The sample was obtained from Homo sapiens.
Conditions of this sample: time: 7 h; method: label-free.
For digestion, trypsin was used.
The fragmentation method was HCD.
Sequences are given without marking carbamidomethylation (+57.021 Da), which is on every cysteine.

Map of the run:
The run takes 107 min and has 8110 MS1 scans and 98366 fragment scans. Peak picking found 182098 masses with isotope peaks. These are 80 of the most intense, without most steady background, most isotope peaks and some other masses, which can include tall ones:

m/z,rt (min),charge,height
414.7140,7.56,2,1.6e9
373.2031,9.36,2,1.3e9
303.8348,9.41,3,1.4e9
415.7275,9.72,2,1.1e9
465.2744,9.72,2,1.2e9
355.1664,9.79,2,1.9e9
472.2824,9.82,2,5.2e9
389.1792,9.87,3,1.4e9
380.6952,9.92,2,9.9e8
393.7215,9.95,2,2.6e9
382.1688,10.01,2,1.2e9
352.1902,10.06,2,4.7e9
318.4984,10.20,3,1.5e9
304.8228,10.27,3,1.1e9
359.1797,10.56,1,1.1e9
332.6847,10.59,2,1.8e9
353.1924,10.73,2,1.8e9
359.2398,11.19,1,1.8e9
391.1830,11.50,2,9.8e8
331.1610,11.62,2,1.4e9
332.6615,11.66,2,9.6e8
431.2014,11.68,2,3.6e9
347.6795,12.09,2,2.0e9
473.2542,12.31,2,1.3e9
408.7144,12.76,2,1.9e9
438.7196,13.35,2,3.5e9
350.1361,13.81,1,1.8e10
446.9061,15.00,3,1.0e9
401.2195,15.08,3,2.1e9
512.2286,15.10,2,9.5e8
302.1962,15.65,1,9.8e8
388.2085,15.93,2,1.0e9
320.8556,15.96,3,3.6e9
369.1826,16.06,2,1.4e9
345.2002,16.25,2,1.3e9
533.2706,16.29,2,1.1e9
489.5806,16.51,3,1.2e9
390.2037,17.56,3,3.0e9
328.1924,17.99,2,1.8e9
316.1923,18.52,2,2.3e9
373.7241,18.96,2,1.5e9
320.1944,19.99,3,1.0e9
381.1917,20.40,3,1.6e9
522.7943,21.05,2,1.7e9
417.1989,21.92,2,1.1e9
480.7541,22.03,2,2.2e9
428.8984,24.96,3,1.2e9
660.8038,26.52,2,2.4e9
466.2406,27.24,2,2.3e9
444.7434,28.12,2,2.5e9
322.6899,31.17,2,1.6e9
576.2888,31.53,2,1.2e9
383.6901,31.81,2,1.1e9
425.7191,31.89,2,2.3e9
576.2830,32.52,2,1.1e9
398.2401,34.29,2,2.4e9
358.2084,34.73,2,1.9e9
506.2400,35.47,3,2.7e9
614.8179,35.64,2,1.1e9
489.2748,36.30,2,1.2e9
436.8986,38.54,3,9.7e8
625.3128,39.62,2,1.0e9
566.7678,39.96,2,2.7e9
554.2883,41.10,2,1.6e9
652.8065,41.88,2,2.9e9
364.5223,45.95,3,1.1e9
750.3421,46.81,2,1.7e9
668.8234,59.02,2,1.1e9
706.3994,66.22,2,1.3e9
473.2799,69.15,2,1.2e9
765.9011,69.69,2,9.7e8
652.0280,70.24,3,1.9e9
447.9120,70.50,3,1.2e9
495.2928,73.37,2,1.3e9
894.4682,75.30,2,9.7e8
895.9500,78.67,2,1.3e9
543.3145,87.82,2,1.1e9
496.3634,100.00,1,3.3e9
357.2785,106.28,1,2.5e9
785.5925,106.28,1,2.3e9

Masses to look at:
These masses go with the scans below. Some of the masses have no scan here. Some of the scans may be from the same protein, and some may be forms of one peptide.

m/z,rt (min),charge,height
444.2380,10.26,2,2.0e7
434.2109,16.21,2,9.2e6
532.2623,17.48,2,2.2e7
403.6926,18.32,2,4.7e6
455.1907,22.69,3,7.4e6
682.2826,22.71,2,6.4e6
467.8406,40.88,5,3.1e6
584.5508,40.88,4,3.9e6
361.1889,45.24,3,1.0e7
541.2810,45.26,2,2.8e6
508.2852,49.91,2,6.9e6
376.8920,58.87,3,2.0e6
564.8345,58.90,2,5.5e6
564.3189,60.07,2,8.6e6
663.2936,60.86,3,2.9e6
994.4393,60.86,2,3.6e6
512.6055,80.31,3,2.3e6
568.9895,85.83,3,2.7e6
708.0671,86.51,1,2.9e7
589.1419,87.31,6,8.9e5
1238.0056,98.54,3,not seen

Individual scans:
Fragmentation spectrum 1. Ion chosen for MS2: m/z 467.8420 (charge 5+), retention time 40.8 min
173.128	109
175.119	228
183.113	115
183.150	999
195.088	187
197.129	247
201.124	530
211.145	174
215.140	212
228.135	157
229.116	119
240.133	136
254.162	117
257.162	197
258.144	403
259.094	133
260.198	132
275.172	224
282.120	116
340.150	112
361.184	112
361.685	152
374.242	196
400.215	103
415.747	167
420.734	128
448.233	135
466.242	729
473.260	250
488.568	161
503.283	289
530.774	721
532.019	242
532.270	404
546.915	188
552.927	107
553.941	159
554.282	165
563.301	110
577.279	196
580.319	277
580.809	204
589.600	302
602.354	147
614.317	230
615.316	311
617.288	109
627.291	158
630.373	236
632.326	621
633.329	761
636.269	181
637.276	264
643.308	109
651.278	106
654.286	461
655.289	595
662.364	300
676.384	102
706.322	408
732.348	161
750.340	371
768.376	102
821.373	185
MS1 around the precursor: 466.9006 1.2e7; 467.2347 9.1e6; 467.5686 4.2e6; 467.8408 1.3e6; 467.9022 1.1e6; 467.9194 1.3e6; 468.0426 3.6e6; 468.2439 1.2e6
First choice: not identified

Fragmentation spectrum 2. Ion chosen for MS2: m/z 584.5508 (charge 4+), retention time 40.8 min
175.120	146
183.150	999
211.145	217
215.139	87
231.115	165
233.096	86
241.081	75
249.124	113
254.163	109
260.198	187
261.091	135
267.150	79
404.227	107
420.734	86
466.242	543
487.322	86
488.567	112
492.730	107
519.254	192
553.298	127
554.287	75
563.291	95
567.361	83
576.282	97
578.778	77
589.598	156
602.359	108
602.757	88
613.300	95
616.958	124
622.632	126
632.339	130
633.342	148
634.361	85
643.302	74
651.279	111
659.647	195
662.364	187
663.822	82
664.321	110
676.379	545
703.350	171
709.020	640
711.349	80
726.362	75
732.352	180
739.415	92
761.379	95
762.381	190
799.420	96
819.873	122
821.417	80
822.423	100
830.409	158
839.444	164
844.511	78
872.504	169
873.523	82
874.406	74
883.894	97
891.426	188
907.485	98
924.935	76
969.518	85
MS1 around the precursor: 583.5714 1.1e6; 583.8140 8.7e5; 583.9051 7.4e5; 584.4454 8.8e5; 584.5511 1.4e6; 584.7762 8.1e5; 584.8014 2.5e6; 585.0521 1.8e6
First choice: PIPRPDPVHNNEETHDQVLK
Certainty: 99%
Source protein: Large ribosomal subunit protein mL42 (MRPL42, Q9Y6G3)
Assigned peaks:
183.150  a2+
211.145  b2+
254.163  int(PR)
260.198  y2+
420.734  y7++
466.242  int(PRPD)
487.322  y4+
488.567  y12+++
553.298  b10-H2O++
563.291  int(PRPDP)
602.359  y5+
616.958  b16+++
659.647  b17+++
662.364  int(PRPDPV)
663.822  y11++
664.321  y11++ isotope
676.379  b6+
709.020  y18+++
732.352  y12++
739.415  y6+
821.417  y14-H2O++
830.409  y14++
844.511  a8+
872.504  b8+
924.935  b16++
969.518  y8+

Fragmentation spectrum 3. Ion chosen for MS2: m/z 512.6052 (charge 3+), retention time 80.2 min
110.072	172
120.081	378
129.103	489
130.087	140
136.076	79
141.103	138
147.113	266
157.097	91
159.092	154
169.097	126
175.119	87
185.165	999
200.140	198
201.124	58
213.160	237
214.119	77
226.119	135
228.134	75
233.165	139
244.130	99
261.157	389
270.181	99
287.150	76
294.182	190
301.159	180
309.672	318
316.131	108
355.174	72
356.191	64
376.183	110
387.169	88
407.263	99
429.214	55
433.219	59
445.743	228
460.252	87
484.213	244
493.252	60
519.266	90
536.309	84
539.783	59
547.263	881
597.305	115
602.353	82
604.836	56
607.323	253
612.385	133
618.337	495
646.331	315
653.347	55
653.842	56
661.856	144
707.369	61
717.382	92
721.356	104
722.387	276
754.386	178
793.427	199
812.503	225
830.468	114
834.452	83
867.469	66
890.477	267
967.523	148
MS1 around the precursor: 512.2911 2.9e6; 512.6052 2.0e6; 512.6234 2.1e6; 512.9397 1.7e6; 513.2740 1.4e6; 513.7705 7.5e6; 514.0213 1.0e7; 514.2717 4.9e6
First choice: FRENVPAWEIFK
Certainty: 99%
Source protein: RNA helicase aquarius (AQR, O60306)
Assigned peaks:
120.081  Imm-F
129.103  y1-H2O+
130.087  y1-NH3+
147.113  y1+
159.092  Imm-W
287.150  b2-NH3+
294.182  y2+
355.174  int(PAW)
387.169  int(AWE)
407.263  y3+
429.214  int(WEI)
433.219  b3+
445.743  y7++
519.266  a4+
536.309  y4+
547.263  b4+
597.305  int(PAWEI)
618.337  a5+
646.331  b5+
722.387  y5+
793.427  y6+
890.477  y7+
Probable co-eluting peptide: GVLFFSTPR (2+), giving b2+ 157.097, y1+ 175.119, b3+ 270.181, y4+ 460.252, y5+ 607.323, y6+ 754.386, y7+ 867.469

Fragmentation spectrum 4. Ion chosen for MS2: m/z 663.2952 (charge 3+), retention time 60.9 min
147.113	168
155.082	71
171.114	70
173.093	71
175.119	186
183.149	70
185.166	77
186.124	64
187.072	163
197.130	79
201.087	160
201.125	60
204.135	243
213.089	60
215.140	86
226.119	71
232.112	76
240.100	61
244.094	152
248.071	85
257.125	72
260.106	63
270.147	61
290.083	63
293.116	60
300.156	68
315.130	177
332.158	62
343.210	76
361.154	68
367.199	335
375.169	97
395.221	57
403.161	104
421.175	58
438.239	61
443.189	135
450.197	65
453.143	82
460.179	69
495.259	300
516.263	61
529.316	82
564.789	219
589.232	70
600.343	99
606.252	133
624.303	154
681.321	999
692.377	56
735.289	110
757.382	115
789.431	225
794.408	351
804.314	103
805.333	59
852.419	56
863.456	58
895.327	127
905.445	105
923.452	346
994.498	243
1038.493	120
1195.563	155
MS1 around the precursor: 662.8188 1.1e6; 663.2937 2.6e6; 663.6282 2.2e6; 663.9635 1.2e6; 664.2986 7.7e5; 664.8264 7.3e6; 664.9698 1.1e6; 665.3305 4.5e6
First choice: ADQQYECVAEIGEGAYGK
Certainty: 99%
Source protein: Cyclin-dependent kinase 6 (CDK6, Q00534)
Assigned peaks:
147.113  y1+
171.114  int(VA)
173.093  int(AE-CO)
186.124  y2-H2O+
187.072  b2+
201.087  int(AE)
204.135  y2+
232.112  int(CV-CO)
244.094  int(DQ)
257.125  int(QQ)
260.106  int(CV)
290.083  int(EC)
293.116  int(YE)
300.156  int(VAE)
315.130  b3+
332.158  y7-H2O++
367.199  y3+
403.161  int(QYE-H2O)
421.175  int(QYE)
438.239  y4+
443.189  b4+
453.143  int(YEC)
495.259  y5+
589.232  b5-NH3+
606.252  b5+
624.303  y6+
681.321  y7+
735.289  b6+
794.408  y8+
895.327  b7+
905.445  y9-H2O+
923.452  y9+
994.498  y10+

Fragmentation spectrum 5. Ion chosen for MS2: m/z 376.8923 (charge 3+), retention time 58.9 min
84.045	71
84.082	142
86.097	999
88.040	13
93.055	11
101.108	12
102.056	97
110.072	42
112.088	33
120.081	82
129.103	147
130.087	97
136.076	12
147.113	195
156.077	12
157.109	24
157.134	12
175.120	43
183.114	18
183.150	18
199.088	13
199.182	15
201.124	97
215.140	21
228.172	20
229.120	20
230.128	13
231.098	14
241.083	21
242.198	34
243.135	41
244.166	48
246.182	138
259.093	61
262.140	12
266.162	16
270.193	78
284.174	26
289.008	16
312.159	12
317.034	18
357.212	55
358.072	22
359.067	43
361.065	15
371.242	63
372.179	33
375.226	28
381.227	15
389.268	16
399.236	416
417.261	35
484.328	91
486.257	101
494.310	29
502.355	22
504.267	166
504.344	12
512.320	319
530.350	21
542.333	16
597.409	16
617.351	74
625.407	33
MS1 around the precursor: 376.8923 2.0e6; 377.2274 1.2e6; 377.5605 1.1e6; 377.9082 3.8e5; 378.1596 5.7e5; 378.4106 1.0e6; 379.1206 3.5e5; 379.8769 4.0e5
First choice: RIELLEEVK
Certainty: 99%
Source protein: RNA helicase aquarius (AQR, O60306)
Assigned peaks:
84.045  Imm-E-H2O
84.082  Imm-K-NH3
86.097  Imm-L/I
101.108  Imm-K
102.056  Imm-E
112.088  Imm-R-NH3
129.103  y1-H2O+
130.087  y1-NH3+
147.113  y1+
201.124  int(EV-CO)
215.140  int(IE-CO)
228.172  y2-H2O+
229.120  int(EV)
231.098  int(EE-CO)
241.083  int(EE-H2O)
242.198  a2+
243.135  int(IE)
246.182  y2+
259.093  int(EE)
270.193  b2+
357.212  y3-H2O+
371.242  a3+
372.179  int(LEE)
375.226  y3+
381.227  b3-H2O+
399.236  b3+
484.328  a4+
486.257  y4-H2O+
494.310  b4-H2O+
504.267  y4+
512.320  b4+
597.409  a5+
617.351  y5+
625.407  b5+

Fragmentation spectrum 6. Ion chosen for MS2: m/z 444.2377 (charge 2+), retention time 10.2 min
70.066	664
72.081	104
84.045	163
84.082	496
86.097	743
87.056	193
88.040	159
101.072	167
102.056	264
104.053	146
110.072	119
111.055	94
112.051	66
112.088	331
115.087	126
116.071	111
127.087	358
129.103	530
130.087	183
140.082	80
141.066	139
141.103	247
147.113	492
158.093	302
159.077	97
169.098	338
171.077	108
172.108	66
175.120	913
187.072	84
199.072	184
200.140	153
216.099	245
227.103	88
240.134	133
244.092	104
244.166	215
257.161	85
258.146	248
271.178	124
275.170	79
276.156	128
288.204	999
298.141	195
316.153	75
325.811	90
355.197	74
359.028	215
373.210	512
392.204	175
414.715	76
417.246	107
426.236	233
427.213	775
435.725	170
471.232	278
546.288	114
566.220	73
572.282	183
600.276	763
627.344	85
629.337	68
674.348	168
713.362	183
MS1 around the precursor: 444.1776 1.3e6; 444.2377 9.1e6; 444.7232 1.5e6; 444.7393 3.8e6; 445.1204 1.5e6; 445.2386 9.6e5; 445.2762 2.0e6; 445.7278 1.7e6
First choice: RGEEQIR
Certainty: 65%
Lower-ranked matches: RGEQEIR (15%)
These differ by one swap of neighbours.
Source protein: SH2 domain-containing protein 4B (SH2D4B, Q5SQS7), if the peptide is right
Assigned peaks (top candidate):
84.045  Imm-E-H2O
86.097  Imm-L/I
101.072  Imm-Q
102.056  Imm-E
112.088  Imm-R-NH3
158.093  y1-NH3+
175.120  y1+
271.178  y2-NH3+
288.204  y2+
435.725  p-NH3++
572.282  a5+
600.276  b5+
674.348  y5+
713.362  b6+

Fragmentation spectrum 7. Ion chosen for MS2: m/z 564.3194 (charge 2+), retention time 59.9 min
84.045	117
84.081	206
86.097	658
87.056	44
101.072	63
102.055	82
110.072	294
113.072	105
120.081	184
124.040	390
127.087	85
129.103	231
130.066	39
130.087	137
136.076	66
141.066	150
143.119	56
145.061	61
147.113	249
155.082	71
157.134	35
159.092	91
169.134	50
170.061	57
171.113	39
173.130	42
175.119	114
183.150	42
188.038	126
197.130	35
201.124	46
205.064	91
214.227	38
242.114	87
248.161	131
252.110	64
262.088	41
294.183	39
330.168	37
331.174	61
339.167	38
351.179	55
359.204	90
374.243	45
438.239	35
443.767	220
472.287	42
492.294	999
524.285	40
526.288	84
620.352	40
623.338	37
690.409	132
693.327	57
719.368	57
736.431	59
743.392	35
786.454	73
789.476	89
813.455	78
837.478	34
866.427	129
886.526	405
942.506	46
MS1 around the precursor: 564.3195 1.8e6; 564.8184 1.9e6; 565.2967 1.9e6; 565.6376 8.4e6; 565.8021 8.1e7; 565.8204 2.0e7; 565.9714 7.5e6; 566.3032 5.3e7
First choice: no peptide assigned

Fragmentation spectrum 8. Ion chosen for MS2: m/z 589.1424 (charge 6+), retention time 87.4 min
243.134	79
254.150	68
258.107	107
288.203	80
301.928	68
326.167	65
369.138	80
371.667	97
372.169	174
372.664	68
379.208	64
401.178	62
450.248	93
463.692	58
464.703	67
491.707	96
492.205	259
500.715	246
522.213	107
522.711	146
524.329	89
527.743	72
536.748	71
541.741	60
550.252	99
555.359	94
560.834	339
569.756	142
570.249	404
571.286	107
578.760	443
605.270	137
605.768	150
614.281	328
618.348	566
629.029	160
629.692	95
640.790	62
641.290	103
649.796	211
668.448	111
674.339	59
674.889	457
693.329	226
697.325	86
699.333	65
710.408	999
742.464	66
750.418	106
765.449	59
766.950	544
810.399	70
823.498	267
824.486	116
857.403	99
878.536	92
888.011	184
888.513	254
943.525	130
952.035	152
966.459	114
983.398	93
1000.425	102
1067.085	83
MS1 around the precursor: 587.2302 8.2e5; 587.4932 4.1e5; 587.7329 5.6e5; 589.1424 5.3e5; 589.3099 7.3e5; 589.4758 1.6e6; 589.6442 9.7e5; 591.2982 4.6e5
First choice: QAPHHAADDGVGAAVTEQELLALDTIRPEHVLR
Certainty: 99%
Source protein: Protein unc-119 homolog B (UNC119B, A6NIH7)
Assigned peaks:
243.134  int(EL)
258.107  int(EQ)
288.203  y2+
463.692  b9-NH3++
491.707  b10-H2O++
492.205  b10-NH3++
500.715  b10++
524.329  y4+
541.741  b11-NH3++
550.252  b11++
560.834  y9++
569.756  b12-H2O++
570.249  b12-NH3++
578.760  b12++
605.270  b13-H2O++
605.768  b13-NH3++
614.281  b13++
618.348  y10++
640.790  b14-H2O++
641.290  b14-NH3++
649.796  b14++
674.889  y11++
699.333  b15++
710.408  y12++
750.418  y6+
766.950  y13++
823.498  y14++
888.011  y15++
888.513  y7-H2O+
943.525  y16-NH3++
952.035  y16++
983.398  b10-NH3+
1000.425  b10+
1067.085  y18++

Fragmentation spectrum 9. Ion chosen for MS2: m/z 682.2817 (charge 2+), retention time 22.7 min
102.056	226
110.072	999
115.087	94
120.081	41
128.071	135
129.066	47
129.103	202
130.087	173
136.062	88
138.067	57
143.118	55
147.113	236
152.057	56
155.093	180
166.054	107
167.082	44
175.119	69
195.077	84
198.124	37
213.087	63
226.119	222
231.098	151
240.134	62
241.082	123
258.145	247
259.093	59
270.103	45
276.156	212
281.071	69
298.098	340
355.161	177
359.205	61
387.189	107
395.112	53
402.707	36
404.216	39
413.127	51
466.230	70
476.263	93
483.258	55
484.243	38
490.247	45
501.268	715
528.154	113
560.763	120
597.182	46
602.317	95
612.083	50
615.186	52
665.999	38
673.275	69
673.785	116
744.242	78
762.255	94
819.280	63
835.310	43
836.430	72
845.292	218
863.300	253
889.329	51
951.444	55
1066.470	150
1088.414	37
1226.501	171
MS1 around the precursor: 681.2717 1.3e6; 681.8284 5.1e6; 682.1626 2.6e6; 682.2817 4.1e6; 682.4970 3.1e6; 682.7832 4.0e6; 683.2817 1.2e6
First choice: HCDDSFTPQEK
Certainty: 99%
Source protein: Oxygen-dependent coproporphyrinogen-III oxidase, mitochondrial (CPOX, P36551)
Assigned peaks:
102.056  Imm-E
110.072  Imm-H
120.081  Imm-F
129.103  y1-H2O+
130.087  y1-NH3+
147.113  y1+
198.124  int(PQ-CO)
226.119  int(PQ)
258.145  y2-H2O+
270.103  a2+
276.156  y2+
298.098  b2+
355.161  int(PQE)
387.189  y3-NH3+
395.112  b3-H2O+
404.216  y3+
413.127  b3+
483.258  y4-H2O+
484.243  y4-NH3+
501.268  y4+
528.154  b4+
602.317  y5+
615.186  b5+
673.275  p-H2O++
744.242  b6-H2O+
762.255  b6+
835.310  a7+
845.292  b7-H2O+
863.300  b7+
951.444  y8+
1066.470  y9+
1088.414  b9+
1226.501  y10+

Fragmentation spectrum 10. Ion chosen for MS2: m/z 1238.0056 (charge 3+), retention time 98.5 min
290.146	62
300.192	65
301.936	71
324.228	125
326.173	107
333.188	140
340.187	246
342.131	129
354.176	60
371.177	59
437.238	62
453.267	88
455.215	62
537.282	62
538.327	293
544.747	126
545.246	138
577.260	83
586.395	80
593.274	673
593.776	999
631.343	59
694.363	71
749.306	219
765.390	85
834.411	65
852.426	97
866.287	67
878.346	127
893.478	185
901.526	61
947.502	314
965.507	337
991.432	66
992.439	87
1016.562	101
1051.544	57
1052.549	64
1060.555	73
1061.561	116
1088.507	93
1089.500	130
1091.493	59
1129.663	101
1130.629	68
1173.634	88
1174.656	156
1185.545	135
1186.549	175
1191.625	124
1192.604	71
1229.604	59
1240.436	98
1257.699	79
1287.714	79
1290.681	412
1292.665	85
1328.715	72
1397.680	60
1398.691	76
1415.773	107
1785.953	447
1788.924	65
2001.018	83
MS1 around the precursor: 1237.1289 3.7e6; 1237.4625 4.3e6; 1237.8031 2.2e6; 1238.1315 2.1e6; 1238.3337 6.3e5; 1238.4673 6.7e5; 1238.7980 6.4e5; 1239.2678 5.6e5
First choice: ASHIQLDSLPEVPLLVDVPCLSAQLDDSILNIVK
Certainty: 90%
Source protein: Cytokine receptor-like factor 3 (CRLF3, Q8IUI8)
Assigned peaks:
324.228  int(PLL)
326.173  int(PEV)
340.187  int(LPE)
371.177  int(PCL)
537.282  b5+
538.327  int(PLLVD)
586.395  y5+
694.363  b13++
765.390  b7+
834.411  b8-H2O+
852.426  b8+
893.478  y16++
901.526  y8+
947.502  b9-H2O+
965.507  b9+
1016.562  y9+
1129.663  y10+
1257.699  y11+
1290.681  b12+
1415.773  y13+
1785.953  y16+

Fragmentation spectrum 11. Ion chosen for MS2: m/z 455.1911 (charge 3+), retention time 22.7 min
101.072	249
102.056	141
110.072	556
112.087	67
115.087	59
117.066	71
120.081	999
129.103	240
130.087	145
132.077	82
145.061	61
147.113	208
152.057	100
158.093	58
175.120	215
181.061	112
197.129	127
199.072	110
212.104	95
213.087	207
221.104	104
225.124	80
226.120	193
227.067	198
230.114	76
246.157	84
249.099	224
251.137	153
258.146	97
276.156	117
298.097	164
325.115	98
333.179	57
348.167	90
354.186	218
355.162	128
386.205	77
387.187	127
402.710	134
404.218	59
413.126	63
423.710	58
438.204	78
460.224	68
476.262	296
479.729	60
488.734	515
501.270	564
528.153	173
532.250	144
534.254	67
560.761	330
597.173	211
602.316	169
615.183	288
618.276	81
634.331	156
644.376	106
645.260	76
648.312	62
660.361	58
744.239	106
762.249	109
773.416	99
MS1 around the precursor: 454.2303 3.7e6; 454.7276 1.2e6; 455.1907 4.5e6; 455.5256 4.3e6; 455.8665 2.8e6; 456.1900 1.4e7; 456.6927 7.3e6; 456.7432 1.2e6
Same neutral mass as scan 9, in a different charge state and at about the same time. The peaks in common include that scan's b4+, b5+, b6+, y1+, y2+, y3+, y4+ and y5+.
First choice: HCDDSFTPQEK
Certainty: 99%
Source protein: Oxygen-dependent coproporphyrinogen-III oxidase, mitochondrial (CPOX, P36551)
Assigned peaks:
101.072  Imm-Q
102.056  Imm-E
110.072  Imm-H
120.081  Imm-F
129.103  y1-H2O+
130.087  y1-NH3+
147.113  y1+
226.120  int(PQ)
251.137  y4++
258.146  y2-H2O+
276.156  y2+
298.097  b2+
355.162  int(PQE)
386.205  y3-H2O+
387.187  y3-NH3+
404.218  y3+
413.126  b3+
501.270  y4+
528.153  b4+
597.173  b5-H2O+
602.316  y5+
615.183  b5+
744.239  b6-H2O+
762.249  b6+

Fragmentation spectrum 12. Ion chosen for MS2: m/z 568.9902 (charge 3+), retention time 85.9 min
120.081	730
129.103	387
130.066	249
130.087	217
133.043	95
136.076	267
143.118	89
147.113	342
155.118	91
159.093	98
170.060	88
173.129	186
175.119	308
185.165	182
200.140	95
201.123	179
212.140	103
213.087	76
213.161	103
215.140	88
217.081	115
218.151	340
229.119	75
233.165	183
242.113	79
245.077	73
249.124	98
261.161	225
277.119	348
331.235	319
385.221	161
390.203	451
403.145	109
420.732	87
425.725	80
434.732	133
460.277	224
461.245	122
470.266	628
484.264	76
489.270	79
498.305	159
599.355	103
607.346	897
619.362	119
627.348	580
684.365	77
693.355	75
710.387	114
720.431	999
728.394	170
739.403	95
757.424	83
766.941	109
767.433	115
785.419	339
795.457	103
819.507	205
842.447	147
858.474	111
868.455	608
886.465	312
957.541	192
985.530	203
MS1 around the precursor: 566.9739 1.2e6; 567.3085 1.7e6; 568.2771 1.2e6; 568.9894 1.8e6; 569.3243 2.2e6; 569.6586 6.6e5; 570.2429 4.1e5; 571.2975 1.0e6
First choice: IRDLETGTVLFEIAK
Certainty: 99%
Source protein: Protein unc-119 homolog B (UNC119B, A6NIH7)
Assigned peaks:
120.081  Imm-F
129.103  y1-H2O+
130.087  y1-NH3+
147.113  y1+
185.165  int(VL-CO)
200.140  y2-H2O+
201.123  y2-NH3+
213.161  int(VL)
218.151  y2+
229.119  int(DL)
233.165  int(LF-CO)
249.124  int(FE-CO)
261.161  int(LF)
277.119  int(FE)
331.235  y3+
385.221  b3+
390.203  int(LFE)
434.732  b8-H2O++
460.277  y4+
484.264  b9-H2O++
489.270  int(VLFE)
498.305  b4+
599.355  a5+
607.346  y5+
627.348  b5+
710.387  b6-H2O+
720.431  y6+
728.394  b6+
757.424  a7+
785.419  b7+
819.507  y7+
858.474  a8+
868.455  b8-H2O+
886.465  b8+
957.541  a9+
985.530  b9+

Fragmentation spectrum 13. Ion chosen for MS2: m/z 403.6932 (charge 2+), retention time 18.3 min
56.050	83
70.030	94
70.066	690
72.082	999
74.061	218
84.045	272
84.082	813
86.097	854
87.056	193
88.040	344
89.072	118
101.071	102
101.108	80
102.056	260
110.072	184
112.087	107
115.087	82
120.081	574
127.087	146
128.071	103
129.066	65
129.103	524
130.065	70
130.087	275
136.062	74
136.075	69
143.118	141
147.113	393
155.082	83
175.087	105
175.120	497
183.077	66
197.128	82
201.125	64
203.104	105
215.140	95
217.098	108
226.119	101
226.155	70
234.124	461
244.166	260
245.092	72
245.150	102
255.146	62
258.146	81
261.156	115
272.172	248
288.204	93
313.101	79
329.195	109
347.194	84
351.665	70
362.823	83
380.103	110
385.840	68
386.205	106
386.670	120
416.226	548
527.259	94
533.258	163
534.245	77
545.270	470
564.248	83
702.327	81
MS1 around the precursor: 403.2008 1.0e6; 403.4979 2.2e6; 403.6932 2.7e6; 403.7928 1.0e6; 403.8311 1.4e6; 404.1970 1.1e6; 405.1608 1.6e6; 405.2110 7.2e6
First choice: NFESGPR
Certainty: 99%
Source protein: E3 ubiquitin-protein ligase RBBP6 (RBBP6, Q7Z6E9)
Assigned peaks:
70.066  Imm-P
84.045  Imm-E-H2O
87.056  a1+
102.056  Imm-E
112.087  Imm-R-NH3
120.081  Imm-F
175.120  y1+
234.124  a2+
245.092  b2-NH3+
255.146  y2-NH3+
272.172  y2+
329.195  y3+
416.226  y4+
527.259  y5-H2O+
545.270  y5+

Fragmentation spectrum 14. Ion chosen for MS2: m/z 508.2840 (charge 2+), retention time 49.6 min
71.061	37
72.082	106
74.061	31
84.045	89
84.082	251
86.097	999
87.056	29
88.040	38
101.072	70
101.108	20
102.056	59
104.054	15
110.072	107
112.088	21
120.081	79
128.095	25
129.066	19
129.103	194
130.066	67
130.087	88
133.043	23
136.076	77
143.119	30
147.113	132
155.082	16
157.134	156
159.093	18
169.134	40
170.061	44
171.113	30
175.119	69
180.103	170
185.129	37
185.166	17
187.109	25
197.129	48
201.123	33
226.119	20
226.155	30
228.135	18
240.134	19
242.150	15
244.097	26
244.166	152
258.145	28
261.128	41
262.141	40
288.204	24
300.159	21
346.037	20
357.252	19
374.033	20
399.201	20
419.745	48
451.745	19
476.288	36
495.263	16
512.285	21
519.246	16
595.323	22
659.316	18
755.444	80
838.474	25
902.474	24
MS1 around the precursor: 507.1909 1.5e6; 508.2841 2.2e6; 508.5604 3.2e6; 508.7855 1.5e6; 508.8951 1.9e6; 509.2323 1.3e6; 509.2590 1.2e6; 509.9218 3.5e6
First choice: IM[Oxidation]GNLNLPK
Certainty: 99%
Source protein: Persulfide dioxygenase ETHE1, mitochondrial (ETHE1, O95571)
Assigned peaks:
84.082  Imm-K-NH3
86.097  Imm-L/I
87.056  Imm-N
101.108  Imm-K
104.054  Imm-M
129.103  y1-H2O+
130.087  y1-NH3+
147.113  y1+
197.129  b2-CH4SO+
226.155  y2-H2O+
244.166  y2+
261.128  b2+
357.252  y3+
399.201  int(GNLN)
419.745  y8-CH4SO++
451.745  y8++
476.288  p-CH4SO++
595.323  b6-CH4SO+
659.316  b6+
755.444  y7+
902.474  y8+

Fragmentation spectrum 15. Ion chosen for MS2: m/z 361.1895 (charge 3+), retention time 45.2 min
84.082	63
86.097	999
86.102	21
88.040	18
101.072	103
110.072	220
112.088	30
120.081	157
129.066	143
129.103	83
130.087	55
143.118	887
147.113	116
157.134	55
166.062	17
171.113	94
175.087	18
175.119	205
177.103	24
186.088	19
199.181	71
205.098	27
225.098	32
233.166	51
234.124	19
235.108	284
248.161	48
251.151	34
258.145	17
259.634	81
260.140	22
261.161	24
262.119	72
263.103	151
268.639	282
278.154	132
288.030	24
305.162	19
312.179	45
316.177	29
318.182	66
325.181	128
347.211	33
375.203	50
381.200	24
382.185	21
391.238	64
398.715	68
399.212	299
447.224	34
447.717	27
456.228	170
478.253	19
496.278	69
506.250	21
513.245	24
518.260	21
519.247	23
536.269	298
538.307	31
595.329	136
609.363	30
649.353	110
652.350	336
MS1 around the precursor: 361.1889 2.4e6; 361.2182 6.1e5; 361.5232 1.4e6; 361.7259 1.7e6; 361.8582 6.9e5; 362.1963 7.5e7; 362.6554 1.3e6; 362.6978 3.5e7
First choice: GLDFLHSHR
Certainty: 99%
Source protein: Cyclin-dependent kinase 6 (CDK6, Q00534)
Assigned peaks:
86.097  Imm-L/I
88.040  Imm-D
110.072  Imm-H
112.088  Imm-R-NH3
120.081  Imm-F
143.118  a2+
171.113  b2+
175.119  y1+
225.098  int(HS)
233.166  int(FL-CO)
235.108  int(DF-CO)
251.151  int(LH)
258.145  a3+
259.634  y4-H2O++
261.161  int(FL)
263.103  int(DF)
268.639  y4++
312.179  y2+
316.177  y5-H2O++
325.181  y5++
381.200  y3-H2O+
382.185  y3-NH3+
398.715  y6++
399.212  y3+
447.224  y7-H2O++
447.717  y7-NH3++
456.228  y7++
513.245  int(DFLH)
518.260  y4-H2O+
519.247  y4-NH3+
536.269  y4+
649.353  y5+

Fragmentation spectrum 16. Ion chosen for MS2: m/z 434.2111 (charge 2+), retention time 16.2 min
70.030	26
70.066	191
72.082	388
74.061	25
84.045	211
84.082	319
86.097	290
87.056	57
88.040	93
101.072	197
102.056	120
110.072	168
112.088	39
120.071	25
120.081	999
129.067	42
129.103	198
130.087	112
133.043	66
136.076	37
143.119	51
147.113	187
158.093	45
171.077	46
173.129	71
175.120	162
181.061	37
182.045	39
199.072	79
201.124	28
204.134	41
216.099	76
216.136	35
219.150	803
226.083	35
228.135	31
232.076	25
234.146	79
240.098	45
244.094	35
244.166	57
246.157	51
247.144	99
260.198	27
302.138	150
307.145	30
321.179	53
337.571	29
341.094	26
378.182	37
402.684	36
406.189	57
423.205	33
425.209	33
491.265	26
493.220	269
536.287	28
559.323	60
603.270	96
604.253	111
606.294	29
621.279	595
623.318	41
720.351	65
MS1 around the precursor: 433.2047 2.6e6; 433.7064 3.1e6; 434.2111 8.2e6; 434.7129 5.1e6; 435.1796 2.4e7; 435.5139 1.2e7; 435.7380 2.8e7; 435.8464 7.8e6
First choice: FVQSCAR
Certainty: 99%
Source protein: Oxygen-dependent coproporphyrinogen-III oxidase, mitochondrial (CPOX, P36551)
Assigned peaks:
72.082  Imm-V
84.045  Imm-Q-NH3
101.072  Imm-Q
112.088  Imm-R-NH3
120.081  Imm-F
133.043  Imm-C(cam)
158.093  y1-NH3+
175.120  y1+
216.099  int(QS)
219.150  a2+
228.135  int(VQ)
232.076  int(CA)
246.157  y2+
247.144  b2+
302.138  y5-H2O++
406.189  y3+
425.209  p-H2O++
493.220  y4+
603.270  y5-H2O+
604.253  b5-H2O+
621.279  y5+
720.351  y6+

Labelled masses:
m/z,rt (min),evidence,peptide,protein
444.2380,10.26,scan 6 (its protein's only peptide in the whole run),RGEEQIR (uncertain),"SH2D4B, if the peptide is right (rests on one peptide)"
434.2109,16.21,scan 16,FVQSCAR,CPOX
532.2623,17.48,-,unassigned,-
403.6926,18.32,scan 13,NFESGPR,RBBP6
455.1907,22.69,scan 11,HCDDSFTPQEK,CPOX
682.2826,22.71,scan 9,HCDDSFTPQEK,CPOX
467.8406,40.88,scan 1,unassigned,-
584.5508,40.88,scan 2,PIPRPDPVHNNEETHDQVLK,MRPL42
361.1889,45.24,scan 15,GLDFLHSHR,CDK6
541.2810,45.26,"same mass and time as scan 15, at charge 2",GLDFLHSHR,CDK6
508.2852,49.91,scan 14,IM[Oxidation]GNLNLPK,ETHE1
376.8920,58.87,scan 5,RIELLEEVK,AQR
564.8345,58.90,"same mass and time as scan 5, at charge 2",RIELLEEVK,AQR
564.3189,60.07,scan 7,unassigned,-
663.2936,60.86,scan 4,ADQQYECVAEIGEGAYGK,CDK6
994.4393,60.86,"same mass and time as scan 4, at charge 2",ADQQYECVAEIGEGAYGK,CDK6
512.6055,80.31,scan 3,FRENVPAWEIFK,AQR
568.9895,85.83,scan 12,IRDLETGTVLFEIAK,UNC119B
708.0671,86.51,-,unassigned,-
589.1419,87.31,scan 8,QAPHHAADDGVGAAVTEQELLALDTIRPEHVLR,UNC119B
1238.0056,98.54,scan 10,ASHIQLDSLPEVPLLVDVPCLSAQLDDSILNIVK,CRLF3

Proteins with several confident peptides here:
- Scans 3 and 5: 2 peptides of RNA helicase aquarius (AQR, O60306). These scans cover residues 102-113 and 905-913 of its 1485 residues.
- Scans 4 and 15: 2 peptides of Cyclin-dependent kinase 6 (CDK6, Q00534). These scans cover residues 9-26 and 132-140 of its 326 residues.
- Scans 8 and 12: 2 peptides of Protein unc-119 homolog B (UNC119B, A6NIH7). These scans cover residues 43-75 and 101-115 of its 251 residues.
- Scans 9, 11 and 16: 2 peptides of Oxygen-dependent coproporphyrinogen-III oxidase, mitochondrial (CPOX, P36551). These scans cover residues 353-359 and 372-382 of its 454 residues.